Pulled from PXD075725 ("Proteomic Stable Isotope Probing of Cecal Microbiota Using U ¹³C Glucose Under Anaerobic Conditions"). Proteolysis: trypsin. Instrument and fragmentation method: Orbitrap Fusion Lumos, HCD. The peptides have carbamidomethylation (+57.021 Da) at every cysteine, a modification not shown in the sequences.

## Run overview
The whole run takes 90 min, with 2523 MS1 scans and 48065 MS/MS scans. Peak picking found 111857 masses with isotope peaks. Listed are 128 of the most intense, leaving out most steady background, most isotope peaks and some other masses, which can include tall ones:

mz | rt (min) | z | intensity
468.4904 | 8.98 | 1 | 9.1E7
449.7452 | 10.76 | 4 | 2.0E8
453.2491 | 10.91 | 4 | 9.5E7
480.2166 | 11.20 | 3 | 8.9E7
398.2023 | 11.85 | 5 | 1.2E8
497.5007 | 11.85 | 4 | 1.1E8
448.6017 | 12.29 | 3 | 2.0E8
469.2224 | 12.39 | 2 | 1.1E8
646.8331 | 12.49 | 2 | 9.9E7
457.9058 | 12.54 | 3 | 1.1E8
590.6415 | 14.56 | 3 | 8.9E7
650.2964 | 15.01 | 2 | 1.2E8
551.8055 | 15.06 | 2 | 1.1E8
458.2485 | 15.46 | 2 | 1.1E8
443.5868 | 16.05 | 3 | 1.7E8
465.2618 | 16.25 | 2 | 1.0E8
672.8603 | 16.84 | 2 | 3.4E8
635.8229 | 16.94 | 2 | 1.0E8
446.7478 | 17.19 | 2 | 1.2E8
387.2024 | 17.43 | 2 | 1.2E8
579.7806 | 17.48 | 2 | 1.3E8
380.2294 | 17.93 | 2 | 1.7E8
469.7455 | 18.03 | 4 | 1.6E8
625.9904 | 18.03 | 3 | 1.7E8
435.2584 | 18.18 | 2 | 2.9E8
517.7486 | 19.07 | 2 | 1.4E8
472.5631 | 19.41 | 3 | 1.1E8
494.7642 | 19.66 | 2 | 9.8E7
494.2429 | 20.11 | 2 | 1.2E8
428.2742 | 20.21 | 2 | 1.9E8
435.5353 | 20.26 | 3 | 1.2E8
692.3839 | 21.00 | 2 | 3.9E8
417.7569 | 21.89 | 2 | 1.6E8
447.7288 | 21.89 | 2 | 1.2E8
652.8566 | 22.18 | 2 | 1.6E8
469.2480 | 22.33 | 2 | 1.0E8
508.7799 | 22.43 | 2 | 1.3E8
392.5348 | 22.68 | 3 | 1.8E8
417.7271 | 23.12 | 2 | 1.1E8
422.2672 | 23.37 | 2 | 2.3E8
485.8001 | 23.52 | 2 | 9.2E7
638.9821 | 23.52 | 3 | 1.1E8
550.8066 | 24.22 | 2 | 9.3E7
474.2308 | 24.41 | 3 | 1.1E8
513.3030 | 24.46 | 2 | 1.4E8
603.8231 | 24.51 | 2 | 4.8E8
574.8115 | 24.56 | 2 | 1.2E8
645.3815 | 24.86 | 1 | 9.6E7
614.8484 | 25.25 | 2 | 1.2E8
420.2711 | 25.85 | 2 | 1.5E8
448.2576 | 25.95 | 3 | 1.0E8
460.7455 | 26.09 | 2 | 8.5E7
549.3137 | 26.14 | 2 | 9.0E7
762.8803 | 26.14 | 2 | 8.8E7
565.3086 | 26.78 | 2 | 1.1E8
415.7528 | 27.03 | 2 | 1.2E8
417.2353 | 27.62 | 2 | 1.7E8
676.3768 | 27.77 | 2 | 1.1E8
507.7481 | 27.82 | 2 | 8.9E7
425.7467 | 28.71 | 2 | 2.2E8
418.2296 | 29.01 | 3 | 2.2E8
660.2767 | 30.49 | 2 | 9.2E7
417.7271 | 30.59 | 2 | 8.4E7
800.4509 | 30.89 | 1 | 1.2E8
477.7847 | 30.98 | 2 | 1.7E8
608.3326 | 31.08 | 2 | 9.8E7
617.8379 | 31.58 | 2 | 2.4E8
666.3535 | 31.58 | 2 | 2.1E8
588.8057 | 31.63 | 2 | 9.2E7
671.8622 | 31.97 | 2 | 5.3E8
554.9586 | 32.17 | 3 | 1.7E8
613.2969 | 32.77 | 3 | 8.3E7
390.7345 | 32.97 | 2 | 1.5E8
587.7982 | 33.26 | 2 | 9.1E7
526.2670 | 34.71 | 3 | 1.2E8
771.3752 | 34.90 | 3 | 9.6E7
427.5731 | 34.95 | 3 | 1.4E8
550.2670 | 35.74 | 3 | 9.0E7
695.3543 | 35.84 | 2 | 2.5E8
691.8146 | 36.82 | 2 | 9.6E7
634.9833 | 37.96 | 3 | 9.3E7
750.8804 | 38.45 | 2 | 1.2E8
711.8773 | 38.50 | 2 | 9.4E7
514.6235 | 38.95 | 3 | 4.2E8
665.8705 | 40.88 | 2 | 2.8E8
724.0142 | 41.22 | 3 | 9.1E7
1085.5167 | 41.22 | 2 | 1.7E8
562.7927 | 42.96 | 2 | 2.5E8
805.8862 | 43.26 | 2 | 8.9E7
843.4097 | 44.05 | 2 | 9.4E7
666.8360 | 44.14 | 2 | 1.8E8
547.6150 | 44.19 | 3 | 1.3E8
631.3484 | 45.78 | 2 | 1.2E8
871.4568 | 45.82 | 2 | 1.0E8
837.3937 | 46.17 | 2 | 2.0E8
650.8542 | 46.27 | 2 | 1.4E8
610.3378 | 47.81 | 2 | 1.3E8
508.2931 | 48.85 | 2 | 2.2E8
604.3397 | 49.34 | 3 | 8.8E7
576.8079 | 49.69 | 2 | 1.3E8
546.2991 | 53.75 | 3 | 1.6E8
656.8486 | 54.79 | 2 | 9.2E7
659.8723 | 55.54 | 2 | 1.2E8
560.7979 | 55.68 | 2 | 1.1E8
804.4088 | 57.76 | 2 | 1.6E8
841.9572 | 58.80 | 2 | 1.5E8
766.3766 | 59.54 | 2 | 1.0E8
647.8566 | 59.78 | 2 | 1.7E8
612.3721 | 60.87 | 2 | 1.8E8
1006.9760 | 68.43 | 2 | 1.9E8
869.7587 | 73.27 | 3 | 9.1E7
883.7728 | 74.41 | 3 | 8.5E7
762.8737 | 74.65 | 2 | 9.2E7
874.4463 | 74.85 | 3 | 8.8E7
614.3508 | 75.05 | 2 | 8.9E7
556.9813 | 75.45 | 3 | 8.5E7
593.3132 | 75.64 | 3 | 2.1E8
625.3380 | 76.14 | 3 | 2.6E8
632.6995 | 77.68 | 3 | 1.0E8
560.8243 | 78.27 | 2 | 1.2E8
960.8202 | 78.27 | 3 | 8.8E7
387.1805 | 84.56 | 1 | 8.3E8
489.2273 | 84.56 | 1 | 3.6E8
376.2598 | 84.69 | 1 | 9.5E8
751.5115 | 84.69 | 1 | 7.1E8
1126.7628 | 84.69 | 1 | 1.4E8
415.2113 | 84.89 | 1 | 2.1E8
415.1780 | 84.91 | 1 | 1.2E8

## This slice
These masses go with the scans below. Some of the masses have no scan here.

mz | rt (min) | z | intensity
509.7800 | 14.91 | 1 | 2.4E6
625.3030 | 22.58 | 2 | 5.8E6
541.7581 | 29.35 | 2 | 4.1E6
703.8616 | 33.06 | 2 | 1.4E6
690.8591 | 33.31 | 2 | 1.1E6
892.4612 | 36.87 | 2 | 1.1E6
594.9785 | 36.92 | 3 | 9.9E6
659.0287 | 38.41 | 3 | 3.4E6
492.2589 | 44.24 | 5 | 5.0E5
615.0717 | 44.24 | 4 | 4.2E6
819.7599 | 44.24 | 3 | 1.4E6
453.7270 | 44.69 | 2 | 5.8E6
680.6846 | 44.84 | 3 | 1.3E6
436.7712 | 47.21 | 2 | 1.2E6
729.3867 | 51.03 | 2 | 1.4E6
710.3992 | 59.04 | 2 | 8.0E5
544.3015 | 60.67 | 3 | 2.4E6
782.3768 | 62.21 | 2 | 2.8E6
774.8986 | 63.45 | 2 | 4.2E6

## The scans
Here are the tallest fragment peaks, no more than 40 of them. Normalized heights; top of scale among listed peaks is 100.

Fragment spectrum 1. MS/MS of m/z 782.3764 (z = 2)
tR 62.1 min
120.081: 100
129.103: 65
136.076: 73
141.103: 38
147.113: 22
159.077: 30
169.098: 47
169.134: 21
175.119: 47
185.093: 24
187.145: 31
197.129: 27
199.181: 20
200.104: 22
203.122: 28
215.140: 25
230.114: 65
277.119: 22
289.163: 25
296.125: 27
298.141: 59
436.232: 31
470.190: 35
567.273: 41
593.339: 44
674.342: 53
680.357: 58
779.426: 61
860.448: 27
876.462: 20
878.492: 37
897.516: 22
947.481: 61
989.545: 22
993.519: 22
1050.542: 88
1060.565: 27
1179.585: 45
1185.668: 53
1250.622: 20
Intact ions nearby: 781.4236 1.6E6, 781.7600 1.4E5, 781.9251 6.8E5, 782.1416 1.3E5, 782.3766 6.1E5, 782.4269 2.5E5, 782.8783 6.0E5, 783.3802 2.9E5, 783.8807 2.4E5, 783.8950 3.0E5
Best candidate: ESPAEGDVVLMFGGR
Confidence: almost certain, 99%
Labelled peaks:
* 175.119 = y1+ +R
* 289.163 = y3+ +GG
* 436.232 = y4+ +F
* 567.273 = y5+ +M
* 680.357 = y6+ +L
* 779.426 = y7+ +V
* 878.492 = y8+ +V
* 993.519 = y9+ +D
* 1050.542 = y10+ +G
* 1179.585 = y11+ +E
* 1250.622 = y12+ +A
* 674.342 = y13++ +P
* 296.125 = b3-H2O+
* 141.103 = internal PA-CO
* 169.098 = internal PA
* 185.093 = internal SP
* 298.141 = internal PAE
* 470.190 = internal PAEGD
* 120.081 = imm. F
Probably co-isolated: SAAFPVIKDLMVDR [z=2] - b2+ 159.077, b3+ 230.114, y7+ 876.462, y8+ 989.545, y10+ 1185.668

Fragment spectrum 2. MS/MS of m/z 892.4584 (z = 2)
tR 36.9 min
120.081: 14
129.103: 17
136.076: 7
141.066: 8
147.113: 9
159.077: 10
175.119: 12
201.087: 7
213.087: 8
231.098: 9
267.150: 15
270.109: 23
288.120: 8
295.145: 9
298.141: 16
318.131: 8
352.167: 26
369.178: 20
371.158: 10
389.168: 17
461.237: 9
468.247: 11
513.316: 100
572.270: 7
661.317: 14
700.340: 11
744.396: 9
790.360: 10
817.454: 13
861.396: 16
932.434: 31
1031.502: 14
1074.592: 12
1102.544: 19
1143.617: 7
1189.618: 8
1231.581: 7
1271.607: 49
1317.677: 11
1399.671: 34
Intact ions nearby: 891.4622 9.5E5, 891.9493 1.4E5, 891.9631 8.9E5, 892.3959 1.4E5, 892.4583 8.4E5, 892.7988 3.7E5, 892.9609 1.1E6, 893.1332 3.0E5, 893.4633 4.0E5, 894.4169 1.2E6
Best candidate: FFGLGADGTVGANKNSVK via the M+2 peak
Confidence: highly likely, 90%
Labelled peaks:
* 147.113 = y1+ +K
* 817.454 = y8+
* 1074.592 = y11+ +GTV
* 1189.618 = y12+ +D
* 1317.677 = y14+ +GA
* 744.396 = y16++ +GL
* 295.145 = b2+ +FF
* 352.167 = b3+ +G
* 129.103 = y1-H2O+
* 267.150 = a2+
* 120.081 = imm. F

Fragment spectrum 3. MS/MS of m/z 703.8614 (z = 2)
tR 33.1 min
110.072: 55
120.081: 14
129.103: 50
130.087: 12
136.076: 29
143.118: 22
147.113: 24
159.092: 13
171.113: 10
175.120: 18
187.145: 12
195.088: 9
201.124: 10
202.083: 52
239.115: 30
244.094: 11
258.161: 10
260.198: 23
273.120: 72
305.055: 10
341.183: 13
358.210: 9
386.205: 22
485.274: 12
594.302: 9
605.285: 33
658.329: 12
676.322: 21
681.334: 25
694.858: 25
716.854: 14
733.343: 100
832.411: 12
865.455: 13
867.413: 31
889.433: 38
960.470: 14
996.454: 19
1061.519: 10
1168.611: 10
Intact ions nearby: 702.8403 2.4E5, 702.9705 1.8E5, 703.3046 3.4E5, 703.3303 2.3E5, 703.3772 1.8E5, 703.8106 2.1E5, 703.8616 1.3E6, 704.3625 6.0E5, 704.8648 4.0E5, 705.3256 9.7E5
Best candidate: HTTFTTELTDIK
Confidence: highly likely, 90%
Labelled peaks:
* 147.113 = y1+ +K
* 260.198 = y2+ +I
* 1168.611 = y10+
* 239.115 = b2+ +HT
* 129.103 = y1-H2O+
* 130.087 = y1-NH3+
* 694.858 = precursor-H2O++
* 110.072 = imm. H
* 120.081 = imm. F

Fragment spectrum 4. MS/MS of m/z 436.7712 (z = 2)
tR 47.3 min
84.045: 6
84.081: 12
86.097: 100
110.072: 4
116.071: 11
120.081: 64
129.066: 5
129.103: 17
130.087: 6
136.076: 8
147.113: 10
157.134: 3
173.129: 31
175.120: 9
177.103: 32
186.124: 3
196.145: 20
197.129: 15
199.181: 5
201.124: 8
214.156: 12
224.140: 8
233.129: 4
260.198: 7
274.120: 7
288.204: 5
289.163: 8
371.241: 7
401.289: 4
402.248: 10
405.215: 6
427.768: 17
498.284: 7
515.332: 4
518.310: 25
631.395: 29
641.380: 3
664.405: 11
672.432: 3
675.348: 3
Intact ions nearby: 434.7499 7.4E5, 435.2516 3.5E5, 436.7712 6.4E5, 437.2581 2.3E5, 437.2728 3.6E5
Best candidate: QIIFRVP
Confidence: about even, 45%
Alternatives: QLIFRVP (about even, 45%)
Labelled peaks (first sequence):
* 116.071 = y1+ +P
* 371.241 = y3+ +RV
* 518.310 = y4+ +F
* 631.395 = y5+ +I
* 197.129 = y2-H2O+
* 224.140 = b2-H2O+
* 641.380 = b5-NH3+
* 214.156 = a2+
* 427.768 = precursor-H2O++
* 84.045 = imm. Q-NH3
* 86.097 = imm. L/I
* 120.081 = imm. F

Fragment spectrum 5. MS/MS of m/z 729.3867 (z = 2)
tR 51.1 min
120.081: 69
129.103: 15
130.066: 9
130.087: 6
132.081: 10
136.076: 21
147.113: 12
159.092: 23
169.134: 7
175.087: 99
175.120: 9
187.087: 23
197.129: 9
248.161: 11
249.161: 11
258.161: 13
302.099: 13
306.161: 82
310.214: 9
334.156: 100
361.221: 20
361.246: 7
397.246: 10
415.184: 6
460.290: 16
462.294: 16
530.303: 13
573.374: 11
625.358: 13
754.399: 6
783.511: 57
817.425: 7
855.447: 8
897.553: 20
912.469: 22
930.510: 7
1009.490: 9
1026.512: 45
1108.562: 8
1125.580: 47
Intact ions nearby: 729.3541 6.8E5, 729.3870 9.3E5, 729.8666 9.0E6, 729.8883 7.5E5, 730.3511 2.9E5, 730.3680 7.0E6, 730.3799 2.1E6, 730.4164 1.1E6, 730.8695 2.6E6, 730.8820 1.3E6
Best candidate: DADIILATGGPGMVK
Confidence: highly likely, 90%
Labelled peaks:
* 147.113 = y1+ +K
* 817.425 = y9+
* 930.510 = y10+ +L
* 302.099 = b3+ +DAD
* 415.184 = b4+ +I
* 129.103 = y1-H2O+
* 130.087 = y1-NH3+

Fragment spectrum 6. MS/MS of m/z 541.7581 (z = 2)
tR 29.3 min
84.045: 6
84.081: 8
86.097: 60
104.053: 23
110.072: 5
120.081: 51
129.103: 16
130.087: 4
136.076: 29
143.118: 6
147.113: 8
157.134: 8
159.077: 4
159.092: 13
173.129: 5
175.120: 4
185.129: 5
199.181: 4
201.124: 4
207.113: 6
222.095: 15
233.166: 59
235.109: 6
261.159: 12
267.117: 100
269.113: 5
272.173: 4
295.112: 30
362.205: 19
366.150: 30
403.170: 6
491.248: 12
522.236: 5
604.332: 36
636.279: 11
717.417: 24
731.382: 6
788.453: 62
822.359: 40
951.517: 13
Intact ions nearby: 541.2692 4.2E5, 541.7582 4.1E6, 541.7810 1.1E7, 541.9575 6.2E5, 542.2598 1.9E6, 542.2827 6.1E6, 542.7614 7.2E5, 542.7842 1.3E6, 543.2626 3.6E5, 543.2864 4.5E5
Best candidate: FIWNCSQK
Confidence: almost certain, 99%
Labelled peaks:
* 147.113 = y1+ +K
* 362.205 = y3+ +SQ
* 522.236 = y4+ +C
* 636.279 = y5+ +N
* 822.359 = y6+ +W
* 261.159 = b2+ +FI
* 129.103 = y1-H2O+
* 130.087 = y1-NH3+
* 403.170 = y6-NH3++
* 233.166 = a2+
* 84.045 = imm. Q-NH3
* 84.081 = imm. K-NH3
* 86.097 = imm. L/I
* 120.081 = imm. F
* 159.092 = imm. W
Probably co-isolated: MYAIIETGGK [z=2] - b2+ 295.112, b3+ 366.150, y5+ 491.248, y6+ 604.332, y7+ 717.417, y8+ 788.453, y9+ 951.517

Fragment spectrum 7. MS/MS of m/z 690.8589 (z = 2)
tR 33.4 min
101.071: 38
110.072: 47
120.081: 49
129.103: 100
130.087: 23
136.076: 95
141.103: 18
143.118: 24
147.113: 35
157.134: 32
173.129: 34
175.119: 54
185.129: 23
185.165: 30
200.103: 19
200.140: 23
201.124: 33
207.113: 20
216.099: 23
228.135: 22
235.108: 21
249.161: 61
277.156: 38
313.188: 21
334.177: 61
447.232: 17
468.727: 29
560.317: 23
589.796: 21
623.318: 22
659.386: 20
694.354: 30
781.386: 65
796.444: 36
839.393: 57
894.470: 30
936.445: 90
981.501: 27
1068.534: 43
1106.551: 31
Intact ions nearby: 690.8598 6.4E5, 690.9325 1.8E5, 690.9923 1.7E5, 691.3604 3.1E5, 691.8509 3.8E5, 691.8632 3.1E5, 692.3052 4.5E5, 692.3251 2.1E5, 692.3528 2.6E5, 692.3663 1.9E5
Best candidate: LAQSSLSAATFER
Confidence: almost certain, 99%
Labelled peaks:
* 175.119 = y1+ +R
* 623.318 = y5+
* 694.354 = y6+ +A
* 781.386 = y7+ +S
* 894.470 = y8+ +L
* 981.501 = y9+ +S
* 1068.534 = y10+ +S
* 185.129 = b2+ +LA
* 313.188 = b3+ +Q
* 589.796 = y11-H2O++
* 157.134 = a2+
* 101.071 = imm. Q
* 120.081 = imm. F

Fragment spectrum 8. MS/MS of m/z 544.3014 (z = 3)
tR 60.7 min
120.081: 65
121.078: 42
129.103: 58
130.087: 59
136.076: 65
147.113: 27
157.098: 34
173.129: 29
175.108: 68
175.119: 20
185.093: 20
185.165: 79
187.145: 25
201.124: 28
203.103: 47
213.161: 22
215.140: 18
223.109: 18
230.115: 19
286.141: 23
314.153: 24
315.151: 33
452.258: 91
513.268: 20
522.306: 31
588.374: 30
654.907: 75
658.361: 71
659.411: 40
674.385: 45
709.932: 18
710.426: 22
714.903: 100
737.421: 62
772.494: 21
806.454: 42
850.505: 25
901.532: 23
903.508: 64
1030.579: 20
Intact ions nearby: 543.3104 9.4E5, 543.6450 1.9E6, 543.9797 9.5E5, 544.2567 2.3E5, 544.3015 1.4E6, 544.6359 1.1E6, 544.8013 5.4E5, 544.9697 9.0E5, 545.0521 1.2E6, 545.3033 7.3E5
Best candidate: TTLGDLEELAALKEK
Confidence: more likely than not, 75%
Alternatives: TTLGDIEELAALKEK (less likely, 20%)
Labelled peaks (first sequence):
* 147.113 = y1+ +K
* 588.374 = y5+
* 659.411 = y6+ +A
* 772.494 = y7+ +L
* 901.532 = y8+ +E
* 1030.579 = y9+ +E
* 658.361 = y12++ +GDL
* 714.903 = y13++ +L
* 203.103 = b2+ +TT
* 129.103 = y1-H2O+
* 130.087 = y1-NH3+
* 185.093 = b2-H2O+
* 175.108 = a2+
* 286.141 = internal LGD

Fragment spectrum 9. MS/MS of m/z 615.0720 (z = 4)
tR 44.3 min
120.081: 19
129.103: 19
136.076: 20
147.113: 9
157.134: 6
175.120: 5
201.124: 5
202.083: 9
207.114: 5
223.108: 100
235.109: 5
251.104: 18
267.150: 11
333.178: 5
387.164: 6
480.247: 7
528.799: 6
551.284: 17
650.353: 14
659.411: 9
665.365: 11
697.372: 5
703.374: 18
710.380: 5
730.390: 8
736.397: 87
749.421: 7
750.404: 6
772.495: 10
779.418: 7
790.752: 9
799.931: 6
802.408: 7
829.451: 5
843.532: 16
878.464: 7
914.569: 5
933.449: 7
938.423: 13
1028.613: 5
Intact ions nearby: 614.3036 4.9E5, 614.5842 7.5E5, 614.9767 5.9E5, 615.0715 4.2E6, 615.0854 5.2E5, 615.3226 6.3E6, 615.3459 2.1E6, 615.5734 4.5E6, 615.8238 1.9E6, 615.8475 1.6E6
Best candidate: SYVDRPFSIKEEKEVVAFGEK
Confidence: almost certain, 99%
Labelled peaks:
* 147.113 = y1+ +K
* 333.178 = y3+ +GE
* 480.247 = y4+ +F
* 551.284 = y5+ +A
* 650.353 = y6+ +V
* 749.421 = y7+ +V
* 878.464 = y8+ +E
* 703.374 = y18+++
* 736.397 = y19+++ +V
* 790.752 = y20+++ +Y
* 251.104 = b2+ +SY
* 129.103 = y1-H2O+
* 223.108 = a2+
* 201.124 = internal SI
* 207.114 = internal FS-CO
* 235.109 = internal FS
* 120.081 = imm. F
* 136.076 = imm. Y
Probably co-isolated: SNNAALAQILSK [z=2] - b2+ 202.083, b4+ 387.164, y6+ 659.411, y7+ 772.495, y8+ 843.532, y9+ 914.569, y10+ 1028.613

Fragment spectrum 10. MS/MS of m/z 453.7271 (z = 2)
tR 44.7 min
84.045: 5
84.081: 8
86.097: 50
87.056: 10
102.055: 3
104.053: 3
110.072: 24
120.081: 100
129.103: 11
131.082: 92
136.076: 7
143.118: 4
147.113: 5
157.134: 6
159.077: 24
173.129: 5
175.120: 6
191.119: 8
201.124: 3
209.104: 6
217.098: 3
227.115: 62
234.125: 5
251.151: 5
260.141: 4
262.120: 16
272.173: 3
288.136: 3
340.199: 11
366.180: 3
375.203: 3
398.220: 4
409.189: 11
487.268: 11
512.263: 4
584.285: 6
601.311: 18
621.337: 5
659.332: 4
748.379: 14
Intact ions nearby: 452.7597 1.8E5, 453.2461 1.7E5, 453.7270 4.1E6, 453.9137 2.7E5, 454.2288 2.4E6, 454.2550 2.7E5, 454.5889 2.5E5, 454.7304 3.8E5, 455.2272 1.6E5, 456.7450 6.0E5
Best candidate: SAFNFIHA
Confidence: almost certain, 99%
Labelled peaks:
* 227.115 = y2+ +HA
* 340.199 = y3+ +I
* 487.268 = y4+ +F
* 601.311 = y5+ +N
* 748.379 = y6+ +F
* 159.077 = b2+ +SA
* 209.104 = y2-H2O+
* 584.285 = y5-NH3+
* 366.180 = y6-NH3++
* 288.136 = b3-H2O+
* 131.082 = a2+
* 234.125 = internal FN-CO
* 251.151 = internal IH
* 262.120 = internal FN
* 375.203 = internal NFI
* 398.220 = internal FIH
* 409.189 = internal FNF
* 512.263 = internal NFIH
* 86.097 = imm. L/I
* 87.056 = imm. N
* 110.072 = imm. H
* 120.081 = imm. F

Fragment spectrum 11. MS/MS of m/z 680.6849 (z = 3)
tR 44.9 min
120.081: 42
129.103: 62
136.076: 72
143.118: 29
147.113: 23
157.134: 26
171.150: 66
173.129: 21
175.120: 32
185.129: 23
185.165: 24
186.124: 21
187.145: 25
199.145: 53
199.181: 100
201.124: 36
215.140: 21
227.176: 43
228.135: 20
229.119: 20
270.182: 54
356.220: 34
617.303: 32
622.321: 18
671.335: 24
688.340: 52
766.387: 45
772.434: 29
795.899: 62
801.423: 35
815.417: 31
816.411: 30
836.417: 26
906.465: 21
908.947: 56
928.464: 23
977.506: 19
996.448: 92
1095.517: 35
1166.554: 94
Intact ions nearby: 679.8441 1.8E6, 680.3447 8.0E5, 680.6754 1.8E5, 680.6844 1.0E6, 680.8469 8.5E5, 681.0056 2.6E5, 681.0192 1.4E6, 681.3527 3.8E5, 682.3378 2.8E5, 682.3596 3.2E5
Best candidate: LATEEGYKTFVIADNVGGR
Confidence: highly likely, 90%
Labelled peaks:
* 175.120 = y1+ +R
* 617.303 = y6+
* 688.340 = y7+ +A
* 801.423 = y8+ +I
* 928.464 = y17++
* 185.129 = b2+ +LA
* 157.134 = a2+
* 120.081 = imm. F
* 136.076 = imm. Y

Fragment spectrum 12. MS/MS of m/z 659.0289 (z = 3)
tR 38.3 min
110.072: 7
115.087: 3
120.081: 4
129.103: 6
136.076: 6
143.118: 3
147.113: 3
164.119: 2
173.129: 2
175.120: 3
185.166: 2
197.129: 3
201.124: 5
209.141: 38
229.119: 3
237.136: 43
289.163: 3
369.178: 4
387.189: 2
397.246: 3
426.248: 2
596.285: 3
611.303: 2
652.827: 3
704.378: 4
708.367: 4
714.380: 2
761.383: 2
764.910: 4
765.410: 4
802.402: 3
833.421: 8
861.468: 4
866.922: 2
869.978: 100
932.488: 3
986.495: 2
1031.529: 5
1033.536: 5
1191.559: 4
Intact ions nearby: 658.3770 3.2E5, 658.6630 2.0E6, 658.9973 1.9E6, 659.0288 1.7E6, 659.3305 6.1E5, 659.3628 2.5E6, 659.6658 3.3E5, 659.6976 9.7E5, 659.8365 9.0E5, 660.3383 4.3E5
Best candidate: HVPILGTSPISIDRAENR
Confidence: more likely than not, 80%
Labelled peaks:
* 175.120 = y1+ +R
* 289.163 = y2+ +N
* 708.367 = y13++
* 764.910 = y14++ +L
* 869.978 = y16++ +PI
* 237.136 = b2+ +HV
* 861.468 = y16-NH3++
* 209.141 = a2+
* 173.129 = internal IS-CO
* 197.129 = internal VP
* 201.124 = internal IS
* 229.119 = internal ID
* 110.072 = imm. H
* 765.410 = y14++ M+1

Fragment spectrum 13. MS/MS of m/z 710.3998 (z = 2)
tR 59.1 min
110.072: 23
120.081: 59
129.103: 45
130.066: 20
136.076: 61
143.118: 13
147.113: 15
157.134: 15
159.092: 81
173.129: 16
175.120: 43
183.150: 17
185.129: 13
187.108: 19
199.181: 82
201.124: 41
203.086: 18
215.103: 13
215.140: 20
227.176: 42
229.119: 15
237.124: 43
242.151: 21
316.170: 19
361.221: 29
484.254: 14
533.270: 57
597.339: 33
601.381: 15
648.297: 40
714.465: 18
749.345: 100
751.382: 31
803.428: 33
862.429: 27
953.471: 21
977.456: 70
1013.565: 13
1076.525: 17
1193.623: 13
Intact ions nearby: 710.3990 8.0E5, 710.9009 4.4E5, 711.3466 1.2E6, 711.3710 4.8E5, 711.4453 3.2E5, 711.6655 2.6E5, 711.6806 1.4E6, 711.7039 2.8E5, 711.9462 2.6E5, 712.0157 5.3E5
Best candidate: IIVTELPYMVNK
Confidence: highly likely, 90%
Labelled peaks:
* 147.113 = y1+ +K
* 751.382 = y6+
* 1193.623 = y10+
* 227.176 = b2+ +II
* 129.103 = y1-H2O+
* 1076.525 = y9-H2O+
* 199.181 = a2+
* 136.076 = imm. Y

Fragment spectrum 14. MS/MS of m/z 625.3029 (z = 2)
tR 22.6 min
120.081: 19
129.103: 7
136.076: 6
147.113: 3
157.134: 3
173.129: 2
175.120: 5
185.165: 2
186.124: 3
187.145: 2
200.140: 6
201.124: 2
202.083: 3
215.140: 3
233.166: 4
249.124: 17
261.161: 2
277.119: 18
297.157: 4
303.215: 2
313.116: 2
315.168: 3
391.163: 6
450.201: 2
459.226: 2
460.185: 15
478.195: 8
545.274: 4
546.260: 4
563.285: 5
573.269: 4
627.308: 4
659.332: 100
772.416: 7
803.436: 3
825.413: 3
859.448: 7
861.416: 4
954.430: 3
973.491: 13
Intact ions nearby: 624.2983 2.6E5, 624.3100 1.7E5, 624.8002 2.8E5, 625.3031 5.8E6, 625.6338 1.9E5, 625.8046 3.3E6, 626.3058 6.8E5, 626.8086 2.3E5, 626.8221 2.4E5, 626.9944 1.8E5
Best candidate: FENSIPACGVR
Confidence: almost certain, 99%
Labelled peaks:
* 175.120 = y1+ +R
* 659.332 = y6+
* 772.416 = y7+ +I
* 859.448 = y8+ +S
* 973.491 = y9+ +N
* 277.119 = b2+ +FE
* 391.163 = b3+ +N
* 478.195 = b4+ +S
* 460.185 = b4-H2O+
* 573.269 = b5-H2O+
* 249.124 = a2+
* 450.201 = a4+
* 173.129 = internal SI-CO
* 201.124 = internal SI
* 202.083 = internal NS
* 297.157 = internal NSI-H2O
* 315.168 = internal NSI
* 120.081 = imm. F

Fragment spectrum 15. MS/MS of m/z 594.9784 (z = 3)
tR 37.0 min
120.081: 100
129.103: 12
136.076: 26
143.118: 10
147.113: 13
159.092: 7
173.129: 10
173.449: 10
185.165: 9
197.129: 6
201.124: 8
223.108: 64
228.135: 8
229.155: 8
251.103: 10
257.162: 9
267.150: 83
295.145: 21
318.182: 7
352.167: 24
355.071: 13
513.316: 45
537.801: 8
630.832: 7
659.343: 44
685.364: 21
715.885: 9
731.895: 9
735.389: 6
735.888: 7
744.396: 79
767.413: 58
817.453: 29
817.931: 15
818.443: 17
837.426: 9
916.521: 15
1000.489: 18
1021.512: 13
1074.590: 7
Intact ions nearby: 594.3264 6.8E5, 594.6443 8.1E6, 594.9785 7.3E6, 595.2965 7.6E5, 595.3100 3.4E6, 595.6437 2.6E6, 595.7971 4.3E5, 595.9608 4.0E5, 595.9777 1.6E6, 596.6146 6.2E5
Best candidate: FFGLGADGTVGANKNSVK via the M+1 peak
Confidence: almost certain, 99%
Labelled peaks:
* 147.113 = y1+ +K
* 817.453 = y8+
* 916.521 = y9+ +V
* 1074.590 = y11+ +GT
* 537.801 = y11++
* 630.832 = y13++ +AD
* 659.343 = y14++ +G
* 715.885 = y15++ +L
* 744.396 = y16++ +G
* 817.931 = y17++ +F
* 295.145 = b2+ +FF
* 352.167 = b3+ +G
* 129.103 = y1-H2O+
* 229.155 = y2-NH3+
* 735.389 = y16-H2O++
* 735.888 = y16-NH3++
* 267.150 = a2+
* 173.129 = internal TV-CO
* 201.124 = internal TV
* 228.135 = internal GLG
* 318.182 = internal FGL
* 120.081 = imm. F

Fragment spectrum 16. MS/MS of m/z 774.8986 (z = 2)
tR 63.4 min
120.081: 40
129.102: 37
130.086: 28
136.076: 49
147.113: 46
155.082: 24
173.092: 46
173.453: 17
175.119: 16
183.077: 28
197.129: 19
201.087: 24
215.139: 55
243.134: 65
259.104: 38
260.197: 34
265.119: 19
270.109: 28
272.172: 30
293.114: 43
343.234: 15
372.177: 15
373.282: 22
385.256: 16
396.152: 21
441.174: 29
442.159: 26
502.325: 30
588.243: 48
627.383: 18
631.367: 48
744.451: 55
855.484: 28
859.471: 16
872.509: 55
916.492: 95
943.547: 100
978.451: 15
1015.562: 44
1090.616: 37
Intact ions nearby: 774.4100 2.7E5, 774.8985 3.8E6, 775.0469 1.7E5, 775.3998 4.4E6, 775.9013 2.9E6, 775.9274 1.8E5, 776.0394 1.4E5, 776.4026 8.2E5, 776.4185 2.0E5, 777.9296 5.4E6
Best candidate: EASGNFAQIEEIIK
Confidence: almost certain, 99%
Labelled peaks:
* 147.113 = y1+ +K
* 260.197 = y2+ +I
* 373.282 = y3+ +I
* 502.325 = y4+ +E
* 631.367 = y5+ +E
* 744.451 = y6+ +I
* 872.509 = y7+ +Q
* 943.547 = y8+ +A
* 1090.616 = y9+ +F
* 201.087 = b2+ +EA
* 129.102 = y1-H2O+
* 130.086 = y1-NH3+
* 855.484 = y7-NH3+
* 183.077 = b2-H2O+
* 270.109 = b3-H2O+
* 441.174 = b5-H2O+
* 442.159 = b5-NH3+
* 588.243 = b6-H2O+
* 173.092 = a2+
* 215.139 = internal IE-CO
* 243.134 = internal IE
* 259.104 = internal SGN
* 372.177 = internal IEE
* 120.081 = imm. F

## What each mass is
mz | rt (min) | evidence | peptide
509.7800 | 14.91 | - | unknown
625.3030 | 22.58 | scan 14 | FENSIPACGVR
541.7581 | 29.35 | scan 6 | FIWNCSQK
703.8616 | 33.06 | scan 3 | HTTFTTELTDIK
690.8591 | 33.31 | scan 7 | LAQSSLSAATFER
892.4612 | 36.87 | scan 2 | FFGLGADGTVGANKNSVK via the M+2 peak
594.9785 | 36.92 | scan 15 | FFGLGADGTVGANKNSVK via the M+1 peak
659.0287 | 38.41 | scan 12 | HVPILGTSPISIDRAENR (uncertain)
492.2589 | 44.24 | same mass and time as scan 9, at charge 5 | SYVDRPFSIKEEKEVVAFGEK
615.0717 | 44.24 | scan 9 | SYVDRPFSIKEEKEVVAFGEK
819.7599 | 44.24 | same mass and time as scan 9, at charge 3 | SYVDRPFSIKEEKEVVAFGEK
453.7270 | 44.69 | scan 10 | SAFNFIHA
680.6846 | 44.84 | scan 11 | LATEEGYKTFVIADNVGGR
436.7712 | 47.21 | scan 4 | QIIFRVP (I or L uncertain)
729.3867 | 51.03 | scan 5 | DADIILATGGPGMVK
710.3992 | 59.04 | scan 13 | IIVTELPYMVNK
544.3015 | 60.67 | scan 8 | TTLGDLEELAALKEK (I or L uncertain)
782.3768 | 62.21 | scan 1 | ESPAEGDVVLMFGGR
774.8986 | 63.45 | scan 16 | EASGNFAQIEEIIK